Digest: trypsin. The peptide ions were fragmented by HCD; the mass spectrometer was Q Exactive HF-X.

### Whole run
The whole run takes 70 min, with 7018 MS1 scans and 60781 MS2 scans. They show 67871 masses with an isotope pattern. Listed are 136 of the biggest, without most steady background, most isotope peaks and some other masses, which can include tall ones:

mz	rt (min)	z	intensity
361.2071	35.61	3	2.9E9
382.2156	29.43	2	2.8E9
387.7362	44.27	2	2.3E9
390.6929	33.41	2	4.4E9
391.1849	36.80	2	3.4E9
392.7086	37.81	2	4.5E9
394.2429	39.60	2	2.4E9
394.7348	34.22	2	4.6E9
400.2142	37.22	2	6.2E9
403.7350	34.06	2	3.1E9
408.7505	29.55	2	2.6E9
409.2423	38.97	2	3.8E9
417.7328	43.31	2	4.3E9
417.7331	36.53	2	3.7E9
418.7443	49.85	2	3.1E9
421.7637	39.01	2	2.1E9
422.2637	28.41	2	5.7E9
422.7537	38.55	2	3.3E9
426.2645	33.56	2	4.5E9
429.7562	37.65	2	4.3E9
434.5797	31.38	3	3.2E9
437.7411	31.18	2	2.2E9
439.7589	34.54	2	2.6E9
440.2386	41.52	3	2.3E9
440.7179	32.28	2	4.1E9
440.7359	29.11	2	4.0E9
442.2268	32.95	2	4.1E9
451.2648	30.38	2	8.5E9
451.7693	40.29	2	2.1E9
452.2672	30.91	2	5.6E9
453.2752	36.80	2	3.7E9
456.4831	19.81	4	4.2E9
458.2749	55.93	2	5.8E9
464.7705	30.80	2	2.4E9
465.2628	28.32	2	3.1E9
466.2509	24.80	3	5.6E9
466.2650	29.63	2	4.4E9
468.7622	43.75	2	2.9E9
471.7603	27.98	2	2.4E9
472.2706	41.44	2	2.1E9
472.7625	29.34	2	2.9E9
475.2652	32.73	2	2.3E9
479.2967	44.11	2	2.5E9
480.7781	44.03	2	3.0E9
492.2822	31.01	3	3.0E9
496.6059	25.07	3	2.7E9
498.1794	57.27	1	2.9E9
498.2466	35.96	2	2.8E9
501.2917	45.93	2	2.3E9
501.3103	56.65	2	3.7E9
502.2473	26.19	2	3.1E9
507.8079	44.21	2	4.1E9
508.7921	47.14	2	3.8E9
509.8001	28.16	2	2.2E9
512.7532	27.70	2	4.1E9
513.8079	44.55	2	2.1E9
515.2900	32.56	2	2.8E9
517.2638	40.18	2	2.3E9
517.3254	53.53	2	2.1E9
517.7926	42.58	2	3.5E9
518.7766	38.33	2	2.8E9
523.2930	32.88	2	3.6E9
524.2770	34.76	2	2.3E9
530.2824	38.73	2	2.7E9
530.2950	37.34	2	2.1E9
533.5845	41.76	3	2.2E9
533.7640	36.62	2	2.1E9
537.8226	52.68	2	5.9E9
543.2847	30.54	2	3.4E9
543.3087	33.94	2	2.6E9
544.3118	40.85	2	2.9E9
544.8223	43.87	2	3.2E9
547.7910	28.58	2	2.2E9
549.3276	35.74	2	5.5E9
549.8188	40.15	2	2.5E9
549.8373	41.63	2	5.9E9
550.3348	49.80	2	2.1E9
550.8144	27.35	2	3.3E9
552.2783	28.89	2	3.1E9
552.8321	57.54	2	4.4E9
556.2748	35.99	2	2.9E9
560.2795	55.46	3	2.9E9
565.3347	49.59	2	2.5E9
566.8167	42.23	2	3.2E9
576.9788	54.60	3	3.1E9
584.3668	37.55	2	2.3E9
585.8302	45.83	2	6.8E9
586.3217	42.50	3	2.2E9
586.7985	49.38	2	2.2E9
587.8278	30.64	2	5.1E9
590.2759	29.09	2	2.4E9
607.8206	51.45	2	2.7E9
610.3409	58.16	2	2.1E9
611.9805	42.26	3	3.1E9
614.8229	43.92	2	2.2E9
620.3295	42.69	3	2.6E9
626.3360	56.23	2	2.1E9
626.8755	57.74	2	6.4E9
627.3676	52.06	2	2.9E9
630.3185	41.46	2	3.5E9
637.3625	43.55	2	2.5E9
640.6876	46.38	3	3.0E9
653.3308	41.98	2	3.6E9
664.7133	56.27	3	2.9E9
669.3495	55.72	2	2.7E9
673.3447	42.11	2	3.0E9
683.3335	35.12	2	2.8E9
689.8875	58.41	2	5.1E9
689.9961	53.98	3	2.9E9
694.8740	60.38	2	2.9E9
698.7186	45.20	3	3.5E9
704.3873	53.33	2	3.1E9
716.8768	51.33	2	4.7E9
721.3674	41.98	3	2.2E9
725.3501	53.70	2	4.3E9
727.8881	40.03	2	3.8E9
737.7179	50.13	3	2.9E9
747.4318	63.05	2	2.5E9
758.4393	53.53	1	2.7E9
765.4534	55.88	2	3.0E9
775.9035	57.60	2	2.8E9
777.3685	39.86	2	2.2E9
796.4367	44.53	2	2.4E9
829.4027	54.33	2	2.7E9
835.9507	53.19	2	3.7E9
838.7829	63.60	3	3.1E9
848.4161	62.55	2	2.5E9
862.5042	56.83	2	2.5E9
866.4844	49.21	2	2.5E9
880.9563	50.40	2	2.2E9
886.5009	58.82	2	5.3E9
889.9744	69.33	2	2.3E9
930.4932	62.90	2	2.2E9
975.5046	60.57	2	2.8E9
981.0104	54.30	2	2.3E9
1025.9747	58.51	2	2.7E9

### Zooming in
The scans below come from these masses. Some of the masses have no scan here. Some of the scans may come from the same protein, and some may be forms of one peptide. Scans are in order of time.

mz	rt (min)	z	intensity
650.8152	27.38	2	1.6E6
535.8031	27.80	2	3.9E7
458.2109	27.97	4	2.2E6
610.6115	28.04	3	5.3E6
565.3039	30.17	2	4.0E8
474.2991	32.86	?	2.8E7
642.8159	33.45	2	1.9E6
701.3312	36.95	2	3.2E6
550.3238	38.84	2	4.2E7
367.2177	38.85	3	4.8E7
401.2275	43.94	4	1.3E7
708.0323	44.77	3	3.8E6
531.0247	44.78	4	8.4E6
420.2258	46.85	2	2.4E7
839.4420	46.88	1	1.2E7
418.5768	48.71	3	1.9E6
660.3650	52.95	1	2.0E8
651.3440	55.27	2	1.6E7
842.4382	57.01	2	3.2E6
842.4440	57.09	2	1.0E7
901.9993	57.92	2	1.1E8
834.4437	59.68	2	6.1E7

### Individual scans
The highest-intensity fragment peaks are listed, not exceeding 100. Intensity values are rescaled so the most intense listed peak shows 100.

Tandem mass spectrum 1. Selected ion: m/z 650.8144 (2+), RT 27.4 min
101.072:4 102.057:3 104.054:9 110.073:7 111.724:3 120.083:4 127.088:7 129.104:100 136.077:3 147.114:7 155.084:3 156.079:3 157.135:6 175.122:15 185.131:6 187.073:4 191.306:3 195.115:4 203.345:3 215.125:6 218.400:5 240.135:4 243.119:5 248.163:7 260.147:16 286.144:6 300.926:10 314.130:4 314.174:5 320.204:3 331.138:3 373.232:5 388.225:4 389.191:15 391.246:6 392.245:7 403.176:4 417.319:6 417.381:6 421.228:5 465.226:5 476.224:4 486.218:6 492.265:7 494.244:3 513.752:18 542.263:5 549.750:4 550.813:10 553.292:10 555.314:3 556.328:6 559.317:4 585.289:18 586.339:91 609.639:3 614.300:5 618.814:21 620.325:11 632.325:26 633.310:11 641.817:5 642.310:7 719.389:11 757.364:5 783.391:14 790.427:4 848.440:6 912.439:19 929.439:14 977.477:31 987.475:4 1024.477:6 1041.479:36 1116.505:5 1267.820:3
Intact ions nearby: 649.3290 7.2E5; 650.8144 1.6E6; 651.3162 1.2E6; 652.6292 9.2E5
Proposed peptide: MKEEYQAVM(ox)R, secure, 99%
Ions assigned: 175.122 y1, 421.228 y3, 492.265 y4, 620.325 y5, 783.391 y6, 912.439 y7, 1041.479 y8, 585.289 y9^2, 260.147 b2, 389.191 b3, 556.328 y5-CH4SO, 719.389 y6-CH4SO, 848.440 y7-CH4SO, 977.477 y8-CH4SO, 553.292 y9-CH4SO^2, 243.119 b2-NH3, 618.814 p-CH4SO^2, 641.817 p-H2O^2, 642.310 p-NH3^2, 101.072 immonium Q, 102.057 immonium E, 104.054 immonium M, 136.077 immonium Y

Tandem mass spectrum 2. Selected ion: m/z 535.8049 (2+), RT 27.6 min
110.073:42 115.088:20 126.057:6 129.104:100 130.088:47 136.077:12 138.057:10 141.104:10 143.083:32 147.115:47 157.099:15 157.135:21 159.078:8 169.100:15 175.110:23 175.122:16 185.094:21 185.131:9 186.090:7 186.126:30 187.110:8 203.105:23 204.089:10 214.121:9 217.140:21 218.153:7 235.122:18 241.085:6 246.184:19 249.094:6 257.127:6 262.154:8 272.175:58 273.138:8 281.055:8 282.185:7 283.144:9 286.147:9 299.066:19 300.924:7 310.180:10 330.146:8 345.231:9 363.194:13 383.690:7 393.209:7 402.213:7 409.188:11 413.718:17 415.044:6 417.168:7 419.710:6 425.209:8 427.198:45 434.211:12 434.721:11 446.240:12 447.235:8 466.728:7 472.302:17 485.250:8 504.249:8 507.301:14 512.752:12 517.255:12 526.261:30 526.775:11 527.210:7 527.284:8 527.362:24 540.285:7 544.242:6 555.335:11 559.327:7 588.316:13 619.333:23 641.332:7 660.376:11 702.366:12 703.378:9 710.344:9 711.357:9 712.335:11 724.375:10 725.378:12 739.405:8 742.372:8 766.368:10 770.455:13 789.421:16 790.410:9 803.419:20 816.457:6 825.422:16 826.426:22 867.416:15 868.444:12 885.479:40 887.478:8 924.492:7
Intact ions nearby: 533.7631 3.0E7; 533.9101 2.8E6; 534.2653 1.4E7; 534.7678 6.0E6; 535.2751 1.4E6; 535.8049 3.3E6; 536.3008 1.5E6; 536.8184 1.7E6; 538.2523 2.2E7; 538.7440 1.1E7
Proposed peptide: GKDNEPALVK, secure, 99%
Ions assigned: 147.115 y1, 246.184 y2, 527.362 y5, 770.455 y7, 885.479 y8, 186.126 b2, 544.242 b5, 712.335 b7, 825.422 b8, 924.492 b9, 129.104 y1-H2O, 130.088 y1-NH3, 169.100 b2-NH3, 283.144 b3-H2O, 527.284 p-NH3^2, 282.185 PAL internal
Probably co-isolated: MITHQDIGR, charge 2, m/z 535.78; its peaks: 175.122 y1, 345.231 y3, 588.316 y5, 725.378 y6, 826.426 y7

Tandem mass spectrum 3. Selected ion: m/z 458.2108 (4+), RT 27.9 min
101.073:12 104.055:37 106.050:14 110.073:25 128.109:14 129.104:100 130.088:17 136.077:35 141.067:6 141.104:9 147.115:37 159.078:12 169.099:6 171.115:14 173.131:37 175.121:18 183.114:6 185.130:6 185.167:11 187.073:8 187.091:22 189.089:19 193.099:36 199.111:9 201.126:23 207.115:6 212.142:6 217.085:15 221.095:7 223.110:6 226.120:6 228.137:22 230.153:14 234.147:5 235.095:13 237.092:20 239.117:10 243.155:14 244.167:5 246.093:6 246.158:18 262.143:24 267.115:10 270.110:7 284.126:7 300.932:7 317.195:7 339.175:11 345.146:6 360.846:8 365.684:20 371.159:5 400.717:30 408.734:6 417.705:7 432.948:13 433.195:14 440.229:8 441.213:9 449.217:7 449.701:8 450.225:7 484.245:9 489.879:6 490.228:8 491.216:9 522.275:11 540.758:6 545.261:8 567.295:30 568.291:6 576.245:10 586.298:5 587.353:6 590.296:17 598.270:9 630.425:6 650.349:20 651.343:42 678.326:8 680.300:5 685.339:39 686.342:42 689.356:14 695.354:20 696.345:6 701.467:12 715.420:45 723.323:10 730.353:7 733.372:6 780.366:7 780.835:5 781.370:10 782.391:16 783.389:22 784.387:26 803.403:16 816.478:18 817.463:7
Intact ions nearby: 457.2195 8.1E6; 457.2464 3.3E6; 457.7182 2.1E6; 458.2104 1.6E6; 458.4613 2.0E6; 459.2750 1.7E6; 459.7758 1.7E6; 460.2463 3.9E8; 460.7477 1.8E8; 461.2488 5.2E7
Proposed peptide: TPADSYDTHTHLNDDK, secure, 99%
Ions assigned: 147.115 y1, 262.143 y2, 189.089 y3^2, 491.216 y4, 490.228 y8^2, 540.758 y9^2, 360.846 y9^3, 598.270 y10^2, 723.323 y12^2, 780.835 y13^2, 432.948 y15^4, 199.111 b2, 129.104 y1-H2O, 130.088 y1-NH3, 586.298 y5-H2O, 171.115 a2, 110.073 immonium H, 136.077 immonium Y, 433.195 y15^4 M+1

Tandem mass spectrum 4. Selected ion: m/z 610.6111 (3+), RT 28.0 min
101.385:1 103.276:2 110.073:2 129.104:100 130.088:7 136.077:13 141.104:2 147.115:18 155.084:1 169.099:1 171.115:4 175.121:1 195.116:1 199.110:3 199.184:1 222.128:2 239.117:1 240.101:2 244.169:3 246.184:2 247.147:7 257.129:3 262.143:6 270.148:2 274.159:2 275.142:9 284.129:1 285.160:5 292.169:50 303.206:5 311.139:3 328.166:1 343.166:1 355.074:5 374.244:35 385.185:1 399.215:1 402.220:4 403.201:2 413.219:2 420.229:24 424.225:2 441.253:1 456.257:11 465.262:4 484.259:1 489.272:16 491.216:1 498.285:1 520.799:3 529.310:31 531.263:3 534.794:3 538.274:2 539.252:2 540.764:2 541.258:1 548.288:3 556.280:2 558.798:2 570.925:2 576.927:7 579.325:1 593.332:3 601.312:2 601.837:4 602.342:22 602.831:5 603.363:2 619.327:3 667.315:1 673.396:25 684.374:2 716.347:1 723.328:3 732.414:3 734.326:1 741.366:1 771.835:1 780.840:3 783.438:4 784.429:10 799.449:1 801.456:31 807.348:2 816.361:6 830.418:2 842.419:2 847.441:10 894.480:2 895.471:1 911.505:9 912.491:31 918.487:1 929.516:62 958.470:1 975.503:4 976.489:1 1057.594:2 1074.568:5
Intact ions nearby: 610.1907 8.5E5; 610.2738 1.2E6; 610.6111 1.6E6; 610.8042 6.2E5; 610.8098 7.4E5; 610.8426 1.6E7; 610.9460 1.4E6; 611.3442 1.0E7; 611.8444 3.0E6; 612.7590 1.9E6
The same neutral mass as scan 3, in a different charge state and at about the same time. Shared peaks include scan 3's b2, y1, y2, y4, y9^2, y12^2 and y13^2.
Proposed peptide: TPADSYDTHTHLNDDK, probable, 90%
Ions assigned: 147.115 y1, 262.143 y2, 491.216 y4, 741.366 y6, 842.419 y7, 540.764 y9^2, 723.328 y12^2, 780.840 y13^2, 816.361 y14^2, 576.927 y15^3, 199.110 b2, 270.148 b3, 129.104 y1-H2O, 130.088 y1-NH3, 771.835 y13-H2O^2, 807.348 y14-H2O^2, 171.115 a2, 110.073 immonium H, 136.077 immonium Y
Probably co-isolated: YKQQAIDAGVK, charge 2, m/z 610.84; its peaks: 246.184 y2, 292.169 b2, 303.206 y3, 374.244 y4, 420.229 b3, 489.272 y5, 548.288 b4, 619.327 b5, 673.396 y7, 732.414 b6, 801.456 y8, 847.441 b7, 929.516 y9, 975.503 b9, 1074.568 b10

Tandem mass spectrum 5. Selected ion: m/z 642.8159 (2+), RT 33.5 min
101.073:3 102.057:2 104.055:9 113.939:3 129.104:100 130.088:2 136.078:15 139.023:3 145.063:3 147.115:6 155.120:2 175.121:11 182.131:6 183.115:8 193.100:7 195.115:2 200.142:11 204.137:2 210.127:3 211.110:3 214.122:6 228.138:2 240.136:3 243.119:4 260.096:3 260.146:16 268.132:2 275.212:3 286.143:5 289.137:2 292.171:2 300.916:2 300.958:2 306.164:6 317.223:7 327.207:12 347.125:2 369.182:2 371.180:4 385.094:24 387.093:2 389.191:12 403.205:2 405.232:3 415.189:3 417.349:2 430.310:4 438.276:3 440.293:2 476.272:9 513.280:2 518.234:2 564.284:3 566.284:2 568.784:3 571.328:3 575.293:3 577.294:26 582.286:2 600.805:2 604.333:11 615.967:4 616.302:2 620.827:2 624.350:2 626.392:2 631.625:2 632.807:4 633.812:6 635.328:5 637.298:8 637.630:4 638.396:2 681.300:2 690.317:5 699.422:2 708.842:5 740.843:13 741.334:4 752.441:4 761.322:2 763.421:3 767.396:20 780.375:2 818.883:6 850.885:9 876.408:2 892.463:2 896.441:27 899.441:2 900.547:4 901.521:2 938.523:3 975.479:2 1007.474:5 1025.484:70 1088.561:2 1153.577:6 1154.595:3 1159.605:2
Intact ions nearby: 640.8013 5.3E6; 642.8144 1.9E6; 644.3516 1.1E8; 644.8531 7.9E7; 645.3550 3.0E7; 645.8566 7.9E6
Relative to scan 1, the neutral mass is about 16.00 Da lighter. Recurring here: that scan's b2, b3 and y1. Shifted by that mass: that scan's y3 to 405.232, y4 to 476.272, y5 to 604.333, y6 to 767.396, y7 to 896.441.
Proposed peptide: MKEEYQAVMR, secure, 99%
Ions assigned: 175.121 y1, 306.164 y2, 405.232 y3, 476.272 y4, 604.333 y5, 767.396 y6, 896.441 y7, 1025.484 y8, 1153.577 y9, 577.294 y9^2, 260.146 b2, 389.191 b3, 518.234 b4, 681.300 b5, 289.137 y2-NH3, 1007.474 y8-H2O, 568.784 y9-NH3^2, 243.119 b2-NH3, 371.180 b3-H2O, 633.812 p-H2O^2, 101.073 immonium Q, 102.057 immonium E, 104.055 immonium M, 136.078 immonium Y
Probably co-isolated: SGDSWNTVYKK, charge 2, m/z 642.82; its peaks: 145.063 b2, 147.115 y1, 275.212 y2, 347.125 b4, 438.276 y3, 638.396 y5, 752.441 y6, 938.523 y7

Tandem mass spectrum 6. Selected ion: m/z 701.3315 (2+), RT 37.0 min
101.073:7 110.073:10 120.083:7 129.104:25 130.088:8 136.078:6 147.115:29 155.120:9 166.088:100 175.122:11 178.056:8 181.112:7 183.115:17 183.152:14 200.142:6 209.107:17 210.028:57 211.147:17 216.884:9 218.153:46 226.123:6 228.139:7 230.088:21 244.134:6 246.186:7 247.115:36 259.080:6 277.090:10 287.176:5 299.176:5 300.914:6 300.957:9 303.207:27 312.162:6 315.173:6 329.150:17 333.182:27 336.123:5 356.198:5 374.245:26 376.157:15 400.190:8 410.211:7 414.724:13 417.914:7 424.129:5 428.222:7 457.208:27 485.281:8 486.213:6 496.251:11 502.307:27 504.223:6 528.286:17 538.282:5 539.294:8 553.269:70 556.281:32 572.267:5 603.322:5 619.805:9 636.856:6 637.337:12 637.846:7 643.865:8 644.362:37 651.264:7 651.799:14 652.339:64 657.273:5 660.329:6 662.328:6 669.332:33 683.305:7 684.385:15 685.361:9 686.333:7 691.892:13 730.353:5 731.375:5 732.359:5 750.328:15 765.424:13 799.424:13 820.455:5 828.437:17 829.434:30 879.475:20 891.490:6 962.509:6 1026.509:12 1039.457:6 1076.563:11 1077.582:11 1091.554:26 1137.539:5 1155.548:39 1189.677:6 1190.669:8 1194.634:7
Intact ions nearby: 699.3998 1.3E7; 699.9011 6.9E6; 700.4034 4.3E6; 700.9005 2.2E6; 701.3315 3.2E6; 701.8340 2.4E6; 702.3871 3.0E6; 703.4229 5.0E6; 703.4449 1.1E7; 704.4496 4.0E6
Proposed peptide: VM(ox)EM(ox)NIVGYDAK, secure, 99%
Ions assigned: 147.115 y1, 218.153 y2, 333.182 y3, 496.251 y4, 553.269 y5, 652.339 y6, 765.424 y7, 879.475 y8, 1026.509 y9, 1155.548 y10, 651.799 y11^2, 247.115 b2, 376.157 b3, 750.328 b6, 129.104 y1-H2O, 130.088 y1-NH3, 200.142 y2-H2O, 315.173 y3-H2O, 962.509 y9-CH4SO, 1091.554 y10-CH4SO, 1137.539 y10-H2O, 183.115 b2-CH4SO, 312.162 b3-CH4SO, 669.332 p-CH4SO^2, 336.123 GYD internal, 424.129 M(ox)EM(ox) internal, 136.078 immonium Y

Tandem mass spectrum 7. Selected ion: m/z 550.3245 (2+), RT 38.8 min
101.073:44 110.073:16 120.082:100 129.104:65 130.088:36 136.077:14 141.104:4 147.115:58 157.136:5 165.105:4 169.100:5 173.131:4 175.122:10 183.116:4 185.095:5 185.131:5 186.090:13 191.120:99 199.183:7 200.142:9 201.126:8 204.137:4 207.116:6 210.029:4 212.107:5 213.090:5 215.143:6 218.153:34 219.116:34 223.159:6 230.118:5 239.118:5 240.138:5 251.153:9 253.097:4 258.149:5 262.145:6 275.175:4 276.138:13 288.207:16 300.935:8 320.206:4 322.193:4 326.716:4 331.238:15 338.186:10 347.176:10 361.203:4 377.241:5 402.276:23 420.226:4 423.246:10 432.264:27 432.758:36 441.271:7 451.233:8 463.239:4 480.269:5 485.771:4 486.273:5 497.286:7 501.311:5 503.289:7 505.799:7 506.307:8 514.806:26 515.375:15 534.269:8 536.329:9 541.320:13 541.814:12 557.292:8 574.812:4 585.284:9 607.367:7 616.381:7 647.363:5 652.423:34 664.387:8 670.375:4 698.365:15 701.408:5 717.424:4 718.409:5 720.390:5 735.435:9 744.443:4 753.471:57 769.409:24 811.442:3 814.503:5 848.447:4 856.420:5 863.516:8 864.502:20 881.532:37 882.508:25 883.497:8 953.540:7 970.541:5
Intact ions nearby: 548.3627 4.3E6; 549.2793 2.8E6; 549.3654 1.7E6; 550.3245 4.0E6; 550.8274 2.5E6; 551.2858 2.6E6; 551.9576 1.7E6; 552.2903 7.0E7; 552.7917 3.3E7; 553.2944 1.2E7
Proposed peptide: AFQTHLALAK, secure, 99%
Ions assigned: 147.115 y1, 218.153 y2, 331.238 y3, 402.276 y4, 652.423 y6, 326.716 y6^2, 753.471 y7, 377.241 y7^2, 881.532 y8, 441.271 y8^2, 514.806 y9^2, 219.116 b2, 347.176 b3, 585.284 b5, 698.365 b6, 769.409 b7, 953.540 b9, 129.104 y1-H2O, 130.088 y1-NH3, 200.142 y2-H2O, 201.126 y2-NH3, 863.516 y8-H2O, 864.502 y8-NH3, 432.264 y8-H2O^2, 432.758 y8-NH3^2, 505.799 y9-H2O^2, 191.120 a2, 557.292 a5, 670.375 a6, 541.320 p-H2O^2, 541.814 p-NH3^2, 157.136 LA-CO internal, 185.131 LA internal, 212.107 QT-H2O internal, 223.159 HL-CO internal, 230.118 QT internal, 239.118 TH internal, 251.153 HL internal, 276.138 FQ internal, 322.193 HLA internal, 101.073 immonium Q, 110.073 immonium H, 120.082 immonium F

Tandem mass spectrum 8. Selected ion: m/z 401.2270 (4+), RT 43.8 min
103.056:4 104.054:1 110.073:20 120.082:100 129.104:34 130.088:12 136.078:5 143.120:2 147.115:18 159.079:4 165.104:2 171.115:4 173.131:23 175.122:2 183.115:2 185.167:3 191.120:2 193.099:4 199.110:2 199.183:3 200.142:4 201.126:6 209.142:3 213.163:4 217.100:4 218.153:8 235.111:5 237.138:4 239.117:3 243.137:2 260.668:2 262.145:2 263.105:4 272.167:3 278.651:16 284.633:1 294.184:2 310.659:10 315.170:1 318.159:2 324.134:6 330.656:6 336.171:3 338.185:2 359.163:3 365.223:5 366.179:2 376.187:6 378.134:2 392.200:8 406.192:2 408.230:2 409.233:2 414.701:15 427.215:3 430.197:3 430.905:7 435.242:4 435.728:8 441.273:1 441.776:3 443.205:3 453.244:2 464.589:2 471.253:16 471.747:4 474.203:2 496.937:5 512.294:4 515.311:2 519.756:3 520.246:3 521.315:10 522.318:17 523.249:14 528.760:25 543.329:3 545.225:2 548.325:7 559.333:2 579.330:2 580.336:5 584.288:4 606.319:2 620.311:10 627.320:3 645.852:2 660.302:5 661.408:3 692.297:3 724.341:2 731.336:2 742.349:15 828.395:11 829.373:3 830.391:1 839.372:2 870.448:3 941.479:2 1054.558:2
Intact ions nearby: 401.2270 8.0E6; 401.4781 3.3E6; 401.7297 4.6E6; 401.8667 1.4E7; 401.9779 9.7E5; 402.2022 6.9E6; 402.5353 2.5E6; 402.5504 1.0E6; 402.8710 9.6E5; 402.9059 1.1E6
Proposed peptide: LPTHVLLPAHMGGMK, secure, 99%
Ions assigned: 147.115 y1, 392.200 y4, 660.302 y6, 330.656 y6^2, 731.336 y7, 828.395 y8, 414.701 y8^2, 941.479 y9, 1054.558 y10, 645.852 y12^2, 430.905 y12^3, 464.589 y13^3, 496.937 y14^3, 548.325 b5, 661.408 b6, 129.104 y1-H2O, 130.088 y1-NH3, 406.192 y8-NH3^2, 294.184 b3-H2O, 318.159 PTH-H2O internal, 336.171 PTH internal, 338.185 THV internal, 435.242 PTHV internal, 104.054 immonium M, 110.073 immonium H
Probably co-isolated: FDAKDDFFAK, charge 3, m/z 401.87; its peaks: 218.153 y2, 263.105 b2, 365.223 y3, 512.294 y4, 627.320 y5, 692.297 b6, 742.349 y6, 839.372 b7, 870.448 y7

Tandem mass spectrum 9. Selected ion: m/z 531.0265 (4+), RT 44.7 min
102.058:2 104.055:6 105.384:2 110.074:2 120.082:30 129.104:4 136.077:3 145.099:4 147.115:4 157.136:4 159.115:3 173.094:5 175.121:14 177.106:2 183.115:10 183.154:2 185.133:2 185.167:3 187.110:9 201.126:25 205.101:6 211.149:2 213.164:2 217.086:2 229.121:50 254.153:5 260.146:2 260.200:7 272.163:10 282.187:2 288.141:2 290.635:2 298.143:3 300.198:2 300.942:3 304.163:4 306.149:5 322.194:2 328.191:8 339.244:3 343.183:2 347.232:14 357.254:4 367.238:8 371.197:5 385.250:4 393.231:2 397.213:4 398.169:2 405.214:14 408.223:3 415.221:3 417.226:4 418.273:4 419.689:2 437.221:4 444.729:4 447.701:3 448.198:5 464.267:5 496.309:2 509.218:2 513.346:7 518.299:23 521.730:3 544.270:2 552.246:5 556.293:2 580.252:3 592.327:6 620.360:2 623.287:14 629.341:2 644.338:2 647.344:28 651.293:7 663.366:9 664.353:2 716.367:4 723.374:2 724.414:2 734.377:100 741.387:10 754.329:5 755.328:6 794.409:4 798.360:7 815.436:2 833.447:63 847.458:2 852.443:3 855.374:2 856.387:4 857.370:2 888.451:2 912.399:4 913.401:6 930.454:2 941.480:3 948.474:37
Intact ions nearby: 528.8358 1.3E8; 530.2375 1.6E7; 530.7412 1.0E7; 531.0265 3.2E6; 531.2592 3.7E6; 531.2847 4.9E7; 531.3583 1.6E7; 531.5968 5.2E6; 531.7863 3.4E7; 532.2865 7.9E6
Proposed peptide: IAHINASSSEMQQVEHALR, probable, 90%
Ions assigned: 175.121 y1, 496.309 y4, 724.414 y6, 556.293 y9^2, 371.197 y9^3, 185.133 b2, 322.194 b3, 620.360 b6, 794.409 b8, 304.163 y5-H2O^2, 157.136 a2, 102.058 immonium E, 104.055 immonium M, 110.074 immonium H
Probably co-isolated: LDVSELTER, charge 2, m/z 531.28; its peaks: 229.121 b2, 328.191 b3, 405.214 y3, 415.221 b4, 518.299 y4, 544.270 b5, 647.344 y5, 734.377 y6, 833.447 y7, 948.474 y8

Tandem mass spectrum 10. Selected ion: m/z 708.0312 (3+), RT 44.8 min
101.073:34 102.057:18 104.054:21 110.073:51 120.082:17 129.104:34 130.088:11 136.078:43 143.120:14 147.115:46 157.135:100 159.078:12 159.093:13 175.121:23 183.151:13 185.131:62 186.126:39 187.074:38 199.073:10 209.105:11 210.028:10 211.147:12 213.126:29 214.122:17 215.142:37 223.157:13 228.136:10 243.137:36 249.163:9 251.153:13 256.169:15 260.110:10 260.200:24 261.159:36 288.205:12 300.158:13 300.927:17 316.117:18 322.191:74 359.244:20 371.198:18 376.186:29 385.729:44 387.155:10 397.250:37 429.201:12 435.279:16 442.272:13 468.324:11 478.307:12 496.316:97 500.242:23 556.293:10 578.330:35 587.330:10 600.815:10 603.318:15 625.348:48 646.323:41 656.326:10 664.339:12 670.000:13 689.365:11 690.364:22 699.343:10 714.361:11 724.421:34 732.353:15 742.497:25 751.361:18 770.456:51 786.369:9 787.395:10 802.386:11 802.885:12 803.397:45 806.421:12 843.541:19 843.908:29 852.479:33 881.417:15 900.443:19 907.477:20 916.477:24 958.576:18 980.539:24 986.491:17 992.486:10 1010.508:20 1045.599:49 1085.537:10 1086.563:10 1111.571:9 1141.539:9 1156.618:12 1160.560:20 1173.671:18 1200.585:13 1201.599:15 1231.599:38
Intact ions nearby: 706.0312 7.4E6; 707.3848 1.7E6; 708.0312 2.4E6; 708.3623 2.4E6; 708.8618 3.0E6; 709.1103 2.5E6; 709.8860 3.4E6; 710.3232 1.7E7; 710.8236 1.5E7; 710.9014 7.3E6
Proposed peptide: IAHINASSSEMQQVEHALR via the M+1 peak, secure, 99%
Ions assigned: 175.121 y1, 288.205 y2, 359.244 y3, 625.348 y5, 724.421 y6, 852.479 y7, 980.539 y8, 1111.571 y9, 556.293 y9^2, 664.339 y11^2, 751.361 y13^2, 843.908 y15^2, 900.443 y16^2, 646.323 y17^3, 670.000 y18^3, 185.131 b2, 322.191 b3, 435.279 b4, 1010.508 b10, 1141.539 b11, 699.343 b13^2, 690.364 b7-NH3, 992.486 b10-H2O, 157.135 a2, 101.073 immonium Q, 102.057 immonium E, 104.054 immonium M, 110.073 immonium H

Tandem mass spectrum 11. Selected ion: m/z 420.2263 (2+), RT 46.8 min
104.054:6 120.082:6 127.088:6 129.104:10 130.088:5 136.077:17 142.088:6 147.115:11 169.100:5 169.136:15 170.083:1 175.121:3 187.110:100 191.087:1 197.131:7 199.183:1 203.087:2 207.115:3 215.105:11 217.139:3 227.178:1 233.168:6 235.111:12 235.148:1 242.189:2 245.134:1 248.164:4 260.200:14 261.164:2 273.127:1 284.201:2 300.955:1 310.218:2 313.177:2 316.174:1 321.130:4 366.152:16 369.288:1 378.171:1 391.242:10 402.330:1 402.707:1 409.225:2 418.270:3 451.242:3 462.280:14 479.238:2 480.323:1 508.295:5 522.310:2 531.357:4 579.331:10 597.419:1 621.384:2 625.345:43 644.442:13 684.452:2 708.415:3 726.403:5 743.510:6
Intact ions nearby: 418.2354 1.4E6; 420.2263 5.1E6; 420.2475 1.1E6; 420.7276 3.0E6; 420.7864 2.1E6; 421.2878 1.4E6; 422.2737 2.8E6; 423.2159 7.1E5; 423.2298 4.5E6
Proposed peptide: DVYAMLK, secure, 99%
Ions assigned: 147.115 y1, 260.200 y2, 391.242 y3, 462.280 y4, 625.345 y5, 313.177 y5^2, 215.105 b2, 378.171 b3, 129.104 y1-H2O, 130.088 y1-NH3, 242.189 y2-H2O, 187.110 a2, 203.087 AM internal, 207.115 YA-CO internal, 217.139 ML-CO internal, 235.111 YA internal, 245.134 ML internal, 316.174 AML internal, 366.152 YAM internal, 479.238 YAML internal, 104.054 immonium M, 136.077 immonium Y

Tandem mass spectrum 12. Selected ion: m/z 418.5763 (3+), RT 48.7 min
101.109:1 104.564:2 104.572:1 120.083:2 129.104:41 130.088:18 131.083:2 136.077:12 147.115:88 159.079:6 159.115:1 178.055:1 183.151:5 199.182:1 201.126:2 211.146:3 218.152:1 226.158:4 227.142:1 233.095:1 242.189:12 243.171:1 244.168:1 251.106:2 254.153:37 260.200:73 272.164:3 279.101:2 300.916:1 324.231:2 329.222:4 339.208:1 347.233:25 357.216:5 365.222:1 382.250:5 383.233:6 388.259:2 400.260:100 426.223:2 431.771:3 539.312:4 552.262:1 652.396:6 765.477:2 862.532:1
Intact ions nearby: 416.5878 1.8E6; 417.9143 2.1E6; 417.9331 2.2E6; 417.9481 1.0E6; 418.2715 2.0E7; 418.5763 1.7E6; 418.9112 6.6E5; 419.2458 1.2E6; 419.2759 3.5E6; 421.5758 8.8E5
Proposed peptide: YDLPIIIHNR, probable, 90%
Ions assigned: 426.223 y3, 539.312 y4, 652.396 y5, 765.477 y6, 862.532 y7, 431.771 y7^2, 279.101 b2, 251.106 a2, 136.077 immonium Y

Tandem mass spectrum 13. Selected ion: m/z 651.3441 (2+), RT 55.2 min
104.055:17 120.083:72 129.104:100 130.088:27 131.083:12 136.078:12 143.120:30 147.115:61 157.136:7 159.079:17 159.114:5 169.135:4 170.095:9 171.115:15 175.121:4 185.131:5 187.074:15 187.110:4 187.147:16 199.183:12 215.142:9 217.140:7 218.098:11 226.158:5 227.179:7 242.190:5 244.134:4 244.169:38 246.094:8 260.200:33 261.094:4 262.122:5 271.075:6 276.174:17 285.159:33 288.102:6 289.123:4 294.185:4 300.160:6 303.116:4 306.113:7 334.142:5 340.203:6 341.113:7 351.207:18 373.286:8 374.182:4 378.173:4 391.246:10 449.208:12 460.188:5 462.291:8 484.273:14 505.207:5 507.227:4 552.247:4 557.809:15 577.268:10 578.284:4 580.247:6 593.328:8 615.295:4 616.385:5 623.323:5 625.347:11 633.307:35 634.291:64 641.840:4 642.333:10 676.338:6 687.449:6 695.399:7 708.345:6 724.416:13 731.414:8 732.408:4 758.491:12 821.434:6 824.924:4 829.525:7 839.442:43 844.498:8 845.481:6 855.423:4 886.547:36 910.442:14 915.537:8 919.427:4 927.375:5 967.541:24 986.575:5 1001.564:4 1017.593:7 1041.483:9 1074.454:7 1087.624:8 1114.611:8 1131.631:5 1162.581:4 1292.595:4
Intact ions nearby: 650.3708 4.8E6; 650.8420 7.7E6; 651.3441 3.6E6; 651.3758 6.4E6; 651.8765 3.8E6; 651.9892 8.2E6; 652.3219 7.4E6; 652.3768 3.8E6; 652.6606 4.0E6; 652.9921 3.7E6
Proposed peptide: DAFKDVYAMLK via the M+1 peak, secure, 99%
Ions assigned: 147.115 y1, 260.200 y2, 391.246 y3, 625.347 y5, 724.416 y6, 839.442 y7, 967.541 y8, 484.273 y8^2, 1114.611 y9, 557.809 y9^2, 593.328 y10^2, 187.074 b2, 334.142 b3, 577.268 b5, 676.338 b6, 910.442 b8, 1041.483 b9, 129.104 y1-H2O, 130.088 y1-NH3, 242.190 y2-H2O, 821.434 y7-H2O, 159.079 a2, 641.840 p-H2O^2, 642.333 p-NH3^2, 378.173 DVY internal, 449.208 DVYA internal, 104.055 immonium M, 120.083 immonium F, 136.078 immonium Y

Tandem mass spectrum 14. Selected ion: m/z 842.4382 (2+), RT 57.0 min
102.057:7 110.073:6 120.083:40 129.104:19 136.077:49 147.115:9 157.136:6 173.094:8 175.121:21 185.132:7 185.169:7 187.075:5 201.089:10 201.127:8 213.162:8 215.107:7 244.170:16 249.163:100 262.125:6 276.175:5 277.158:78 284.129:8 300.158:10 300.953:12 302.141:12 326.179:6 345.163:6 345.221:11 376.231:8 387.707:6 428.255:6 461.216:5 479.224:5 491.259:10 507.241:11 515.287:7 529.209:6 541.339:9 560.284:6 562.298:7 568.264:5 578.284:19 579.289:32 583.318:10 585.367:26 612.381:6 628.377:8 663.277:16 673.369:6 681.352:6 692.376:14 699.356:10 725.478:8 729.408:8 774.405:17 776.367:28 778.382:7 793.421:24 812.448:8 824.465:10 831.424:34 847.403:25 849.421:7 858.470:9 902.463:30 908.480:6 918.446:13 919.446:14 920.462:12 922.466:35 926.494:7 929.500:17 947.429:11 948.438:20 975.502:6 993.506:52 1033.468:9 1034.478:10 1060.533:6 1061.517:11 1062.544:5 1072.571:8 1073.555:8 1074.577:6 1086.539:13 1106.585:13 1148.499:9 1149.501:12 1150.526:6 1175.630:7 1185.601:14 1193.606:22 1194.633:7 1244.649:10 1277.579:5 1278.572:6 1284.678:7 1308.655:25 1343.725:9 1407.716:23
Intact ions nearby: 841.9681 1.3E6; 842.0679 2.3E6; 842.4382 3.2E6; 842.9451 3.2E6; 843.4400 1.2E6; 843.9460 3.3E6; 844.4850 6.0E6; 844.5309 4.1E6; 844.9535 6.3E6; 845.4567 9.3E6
Proposed peptide: YIVDSLAETLSM(ox)TPK, secure, 99%
Ions assigned: 147.115 y1, 244.170 y2, 345.221 y3, 579.289 y5, 692.376 y6, 793.421 y7, 922.466 y8, 993.506 y9, 1106.585 y10, 1193.606 y11, 1308.655 y12, 1407.716 y13, 277.158 b2, 376.231 b3, 491.259 b4, 578.284 b5, 129.104 y1-H2O, 428.255 y4-CH4SO, 515.287 y5-CH4SO, 628.377 y6-CH4SO, 858.470 y8-CH4SO, 929.500 y9-CH4SO, 975.502 y9-H2O, 1175.630 y11-H2O, 1244.649 y12-CH4SO, 1343.725 y13-CH4SO, 560.284 b5-H2O, 673.369 b6-H2O, 249.163 a2, 284.129 VDS-H2O internal, 302.141 VDS internal, 102.057 immonium E, 136.077 immonium Y

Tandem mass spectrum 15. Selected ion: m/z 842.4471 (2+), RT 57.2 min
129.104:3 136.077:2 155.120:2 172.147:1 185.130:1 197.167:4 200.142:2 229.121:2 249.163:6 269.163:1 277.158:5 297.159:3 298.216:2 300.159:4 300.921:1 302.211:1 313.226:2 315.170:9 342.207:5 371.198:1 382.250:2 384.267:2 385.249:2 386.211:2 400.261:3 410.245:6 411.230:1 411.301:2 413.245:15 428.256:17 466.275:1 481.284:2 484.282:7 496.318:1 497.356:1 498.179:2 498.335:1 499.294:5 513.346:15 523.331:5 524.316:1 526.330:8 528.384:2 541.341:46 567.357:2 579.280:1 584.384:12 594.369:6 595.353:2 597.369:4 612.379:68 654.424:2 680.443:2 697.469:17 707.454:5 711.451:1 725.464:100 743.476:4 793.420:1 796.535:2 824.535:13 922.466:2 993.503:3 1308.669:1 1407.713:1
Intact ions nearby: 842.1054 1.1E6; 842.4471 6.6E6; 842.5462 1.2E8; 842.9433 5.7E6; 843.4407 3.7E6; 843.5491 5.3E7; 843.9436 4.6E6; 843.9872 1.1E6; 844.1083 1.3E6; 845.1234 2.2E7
The same precursor as scan 14 and at about the same time. Shared peaks include that scan's b2, y5, y7, y8, y9 and y13.
Proposed peptide: YIVDSLAETLSM(ox)TPK, probable, 90%
Ions assigned: 579.280 y5, 793.420 y7, 922.466 y8, 993.503 y9, 1407.713 y13, 277.158 b2, 129.104 y1-H2O, 428.256 y4-CH4SO, 249.163 a2, 136.077 immonium Y

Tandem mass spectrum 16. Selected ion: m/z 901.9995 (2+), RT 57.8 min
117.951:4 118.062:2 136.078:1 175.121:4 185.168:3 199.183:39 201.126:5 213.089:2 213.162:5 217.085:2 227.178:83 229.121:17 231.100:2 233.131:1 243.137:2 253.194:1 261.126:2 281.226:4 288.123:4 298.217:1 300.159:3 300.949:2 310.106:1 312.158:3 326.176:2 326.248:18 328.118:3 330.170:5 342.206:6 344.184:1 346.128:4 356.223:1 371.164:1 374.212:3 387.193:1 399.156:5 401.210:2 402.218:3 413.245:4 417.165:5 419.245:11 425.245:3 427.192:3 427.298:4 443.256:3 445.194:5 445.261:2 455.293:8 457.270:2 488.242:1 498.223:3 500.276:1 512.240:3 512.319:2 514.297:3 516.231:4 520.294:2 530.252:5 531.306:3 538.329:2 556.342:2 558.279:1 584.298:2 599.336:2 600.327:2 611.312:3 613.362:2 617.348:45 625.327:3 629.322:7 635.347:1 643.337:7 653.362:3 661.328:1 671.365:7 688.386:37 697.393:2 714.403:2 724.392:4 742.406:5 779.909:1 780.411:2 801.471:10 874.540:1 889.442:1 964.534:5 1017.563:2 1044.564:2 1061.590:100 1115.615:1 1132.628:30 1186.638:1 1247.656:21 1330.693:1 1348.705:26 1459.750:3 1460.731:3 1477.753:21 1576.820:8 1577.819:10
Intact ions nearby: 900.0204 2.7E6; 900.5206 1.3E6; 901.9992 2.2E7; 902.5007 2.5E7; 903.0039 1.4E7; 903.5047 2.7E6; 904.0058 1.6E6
Proposed peptide: LLVETDAPYLAPTPFR, secure, 99%
Ions assigned: 175.121 y1, 419.245 y3, 520.294 y4, 617.348 y5, 688.386 y6, 801.471 y7, 964.534 y8, 1061.590 y9, 1132.628 y10, 1247.656 y11, 1348.705 y12, 1477.753 y13, 1576.820 y14, 227.178 b2, 326.248 b3, 455.293 b4, 556.342 b5, 671.365 b6, 742.406 b7, 1115.615 b10, 402.218 y3-NH3, 599.336 y5-H2O, 600.327 y5-NH3, 1044.564 y9-NH3, 1330.693 y12-H2O, 1459.750 y13-H2O, 1460.731 y13-NH3, 779.909 y14-H2O^2, 538.329 b5-H2O, 653.362 b6-H2O, 724.392 b7-H2O, 199.183 a2, 427.298 a4, 185.168 LV-CO internal, 201.126 VE-CO internal, 213.089 ET-H2O internal, 213.162 LV internal, 217.085 TD internal, 229.121 VE internal, 231.100 ET internal, 233.131 PY-CO internal, 261.126 PY internal, 288.123 TDA internal, 312.158 VET-H2O internal, 328.118 ETD-H2O internal, 330.170 VET internal, 342.206 LVE internal, 346.128 ETD internal, 374.212 PYL internal, 417.165 ETDA internal, 443.256 LVET internal, 136.078 immonium Y, 780.411 y14-H2O^2 M+1, 1577.819 y14 M+1

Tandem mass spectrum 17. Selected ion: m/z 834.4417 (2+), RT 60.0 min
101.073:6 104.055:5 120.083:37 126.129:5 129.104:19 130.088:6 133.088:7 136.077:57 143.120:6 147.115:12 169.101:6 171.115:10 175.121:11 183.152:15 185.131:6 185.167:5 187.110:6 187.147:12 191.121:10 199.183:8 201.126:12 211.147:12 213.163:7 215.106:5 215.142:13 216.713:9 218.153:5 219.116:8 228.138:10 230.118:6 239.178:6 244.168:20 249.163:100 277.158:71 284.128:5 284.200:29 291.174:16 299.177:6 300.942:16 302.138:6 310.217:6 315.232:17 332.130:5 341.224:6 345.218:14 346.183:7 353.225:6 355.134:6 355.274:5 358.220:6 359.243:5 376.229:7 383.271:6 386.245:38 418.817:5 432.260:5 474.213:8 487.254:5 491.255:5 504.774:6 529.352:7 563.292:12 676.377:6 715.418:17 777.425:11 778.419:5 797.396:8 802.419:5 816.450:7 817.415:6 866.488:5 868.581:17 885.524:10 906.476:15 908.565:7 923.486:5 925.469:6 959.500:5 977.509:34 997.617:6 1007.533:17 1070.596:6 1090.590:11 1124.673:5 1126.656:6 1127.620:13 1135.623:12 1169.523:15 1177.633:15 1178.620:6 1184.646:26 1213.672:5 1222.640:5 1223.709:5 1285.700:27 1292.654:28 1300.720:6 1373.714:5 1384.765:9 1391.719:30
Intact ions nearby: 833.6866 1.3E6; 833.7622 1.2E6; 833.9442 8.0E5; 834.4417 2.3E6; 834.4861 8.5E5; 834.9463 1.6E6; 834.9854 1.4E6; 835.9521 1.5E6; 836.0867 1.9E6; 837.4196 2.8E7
Relative to scan 14, this peptide measures about 15.99 Da lighter. Recurring here: that scan's b2, b3, b4, y1, y2 and y3. Moved by the same mass: that scan's y5 to 563.292, y6 to 676.377, y7 to 777.425, y8 to 906.476, y9 to 977.509.
Proposed peptide: YIVDSLAETLSMTPK, secure, 99%
Ions assigned: 147.115 y1, 244.168 y2, 345.218 y3, 563.292 y5, 676.377 y6, 777.425 y7, 906.476 y8, 977.509 y9, 1090.590 y10, 1177.633 y11, 1292.654 y12, 1391.719 y13, 277.158 b2, 376.229 b3, 491.255 b4, 129.104 y1-H2O, 130.088 y1-NH3, 959.500 y9-H2O, 1373.714 y13-H2O, 358.220 b3-H2O, 249.163 a2, 284.128 VDS-H2O internal, 302.138 VDS internal, 104.055 immonium M, 136.077 immonium Y

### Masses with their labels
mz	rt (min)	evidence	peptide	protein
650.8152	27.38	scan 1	MKEEYQAVM(ox)R	mRNA interferase (A0AB35FX76)
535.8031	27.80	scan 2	GKDNEPALVK	TatD family hydrolase (A0AB35G1M3)
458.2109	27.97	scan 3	TPADSYDTHTHLNDDK	TatD family hydrolase (A0AB35G1M3)
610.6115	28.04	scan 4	TPADSYDTHTHLNDDK	TatD family hydrolase (A0AB35G1M3)
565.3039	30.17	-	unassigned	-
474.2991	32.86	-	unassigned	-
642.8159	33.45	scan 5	MKEEYQAVMR	mRNA interferase (A0AB35FX76)
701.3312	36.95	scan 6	VM(ox)EM(ox)NIVGYDAK	TatD family hydrolase (A0AB35G1M3)
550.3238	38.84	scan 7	AFQTHLALAK	TatD family hydrolase (A0AB35G1M3)
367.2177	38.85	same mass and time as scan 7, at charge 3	AFQTHLALAK	TatD family hydrolase (A0AB35G1M3)
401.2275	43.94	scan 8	LPTHVLLPAHMGGMK	mRNA interferase (A0AB35FX76)
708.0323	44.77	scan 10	IAHINASSSEMQQVEHALR via the M+1 peak	mRNA interferase (A0AB35FX76)
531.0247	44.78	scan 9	IAHINASSSEMQQVEHALR	mRNA interferase (A0AB35FX76)
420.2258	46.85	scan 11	DVYAMLK	TatD family hydrolase (A0AB35G1M3)
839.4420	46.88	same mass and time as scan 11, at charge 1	DVYAMLK	TatD family hydrolase (A0AB35G1M3)
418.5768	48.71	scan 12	YDLPIIIHNR	TatD family hydrolase (A0AB35G1M3)
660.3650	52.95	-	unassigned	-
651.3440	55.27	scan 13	DAFKDVYAMLK via the M+1 peak	TatD family hydrolase (A0AB35G1M3)
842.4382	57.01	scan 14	YIVDSLAETLSM(ox)TPK	TatD family hydrolase (A0AB35G1M3)
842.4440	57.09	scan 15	YIVDSLAETLSM(ox)TPK	TatD family hydrolase (A0AB35G1M3)
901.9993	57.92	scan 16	LLVETDAPYLAPTPFR	TatD family hydrolase (A0AB35G1M3)
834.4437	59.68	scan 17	YIVDSLAETLSMTPK	TatD family hydrolase (A0AB35G1M3)

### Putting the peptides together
- Scans 1, 5, 8, 9 and 10: 3 peptides of mRNA interferase (KII88_01520, A0AB35FX76). These scans cover residues 1-10, 61-75 and 97-115 of its 121 residues.
- Scans 2, 3, 4, 6, 7, 11, 12, 13, 14, 15, 16 and 17: 9 peptides of TatD family hydrolase (KII88_09495, A0AB35G1M3). These scans cover residues 9-24, 41-52, 121-130, 132-152 and 207-247 of its 265 residues.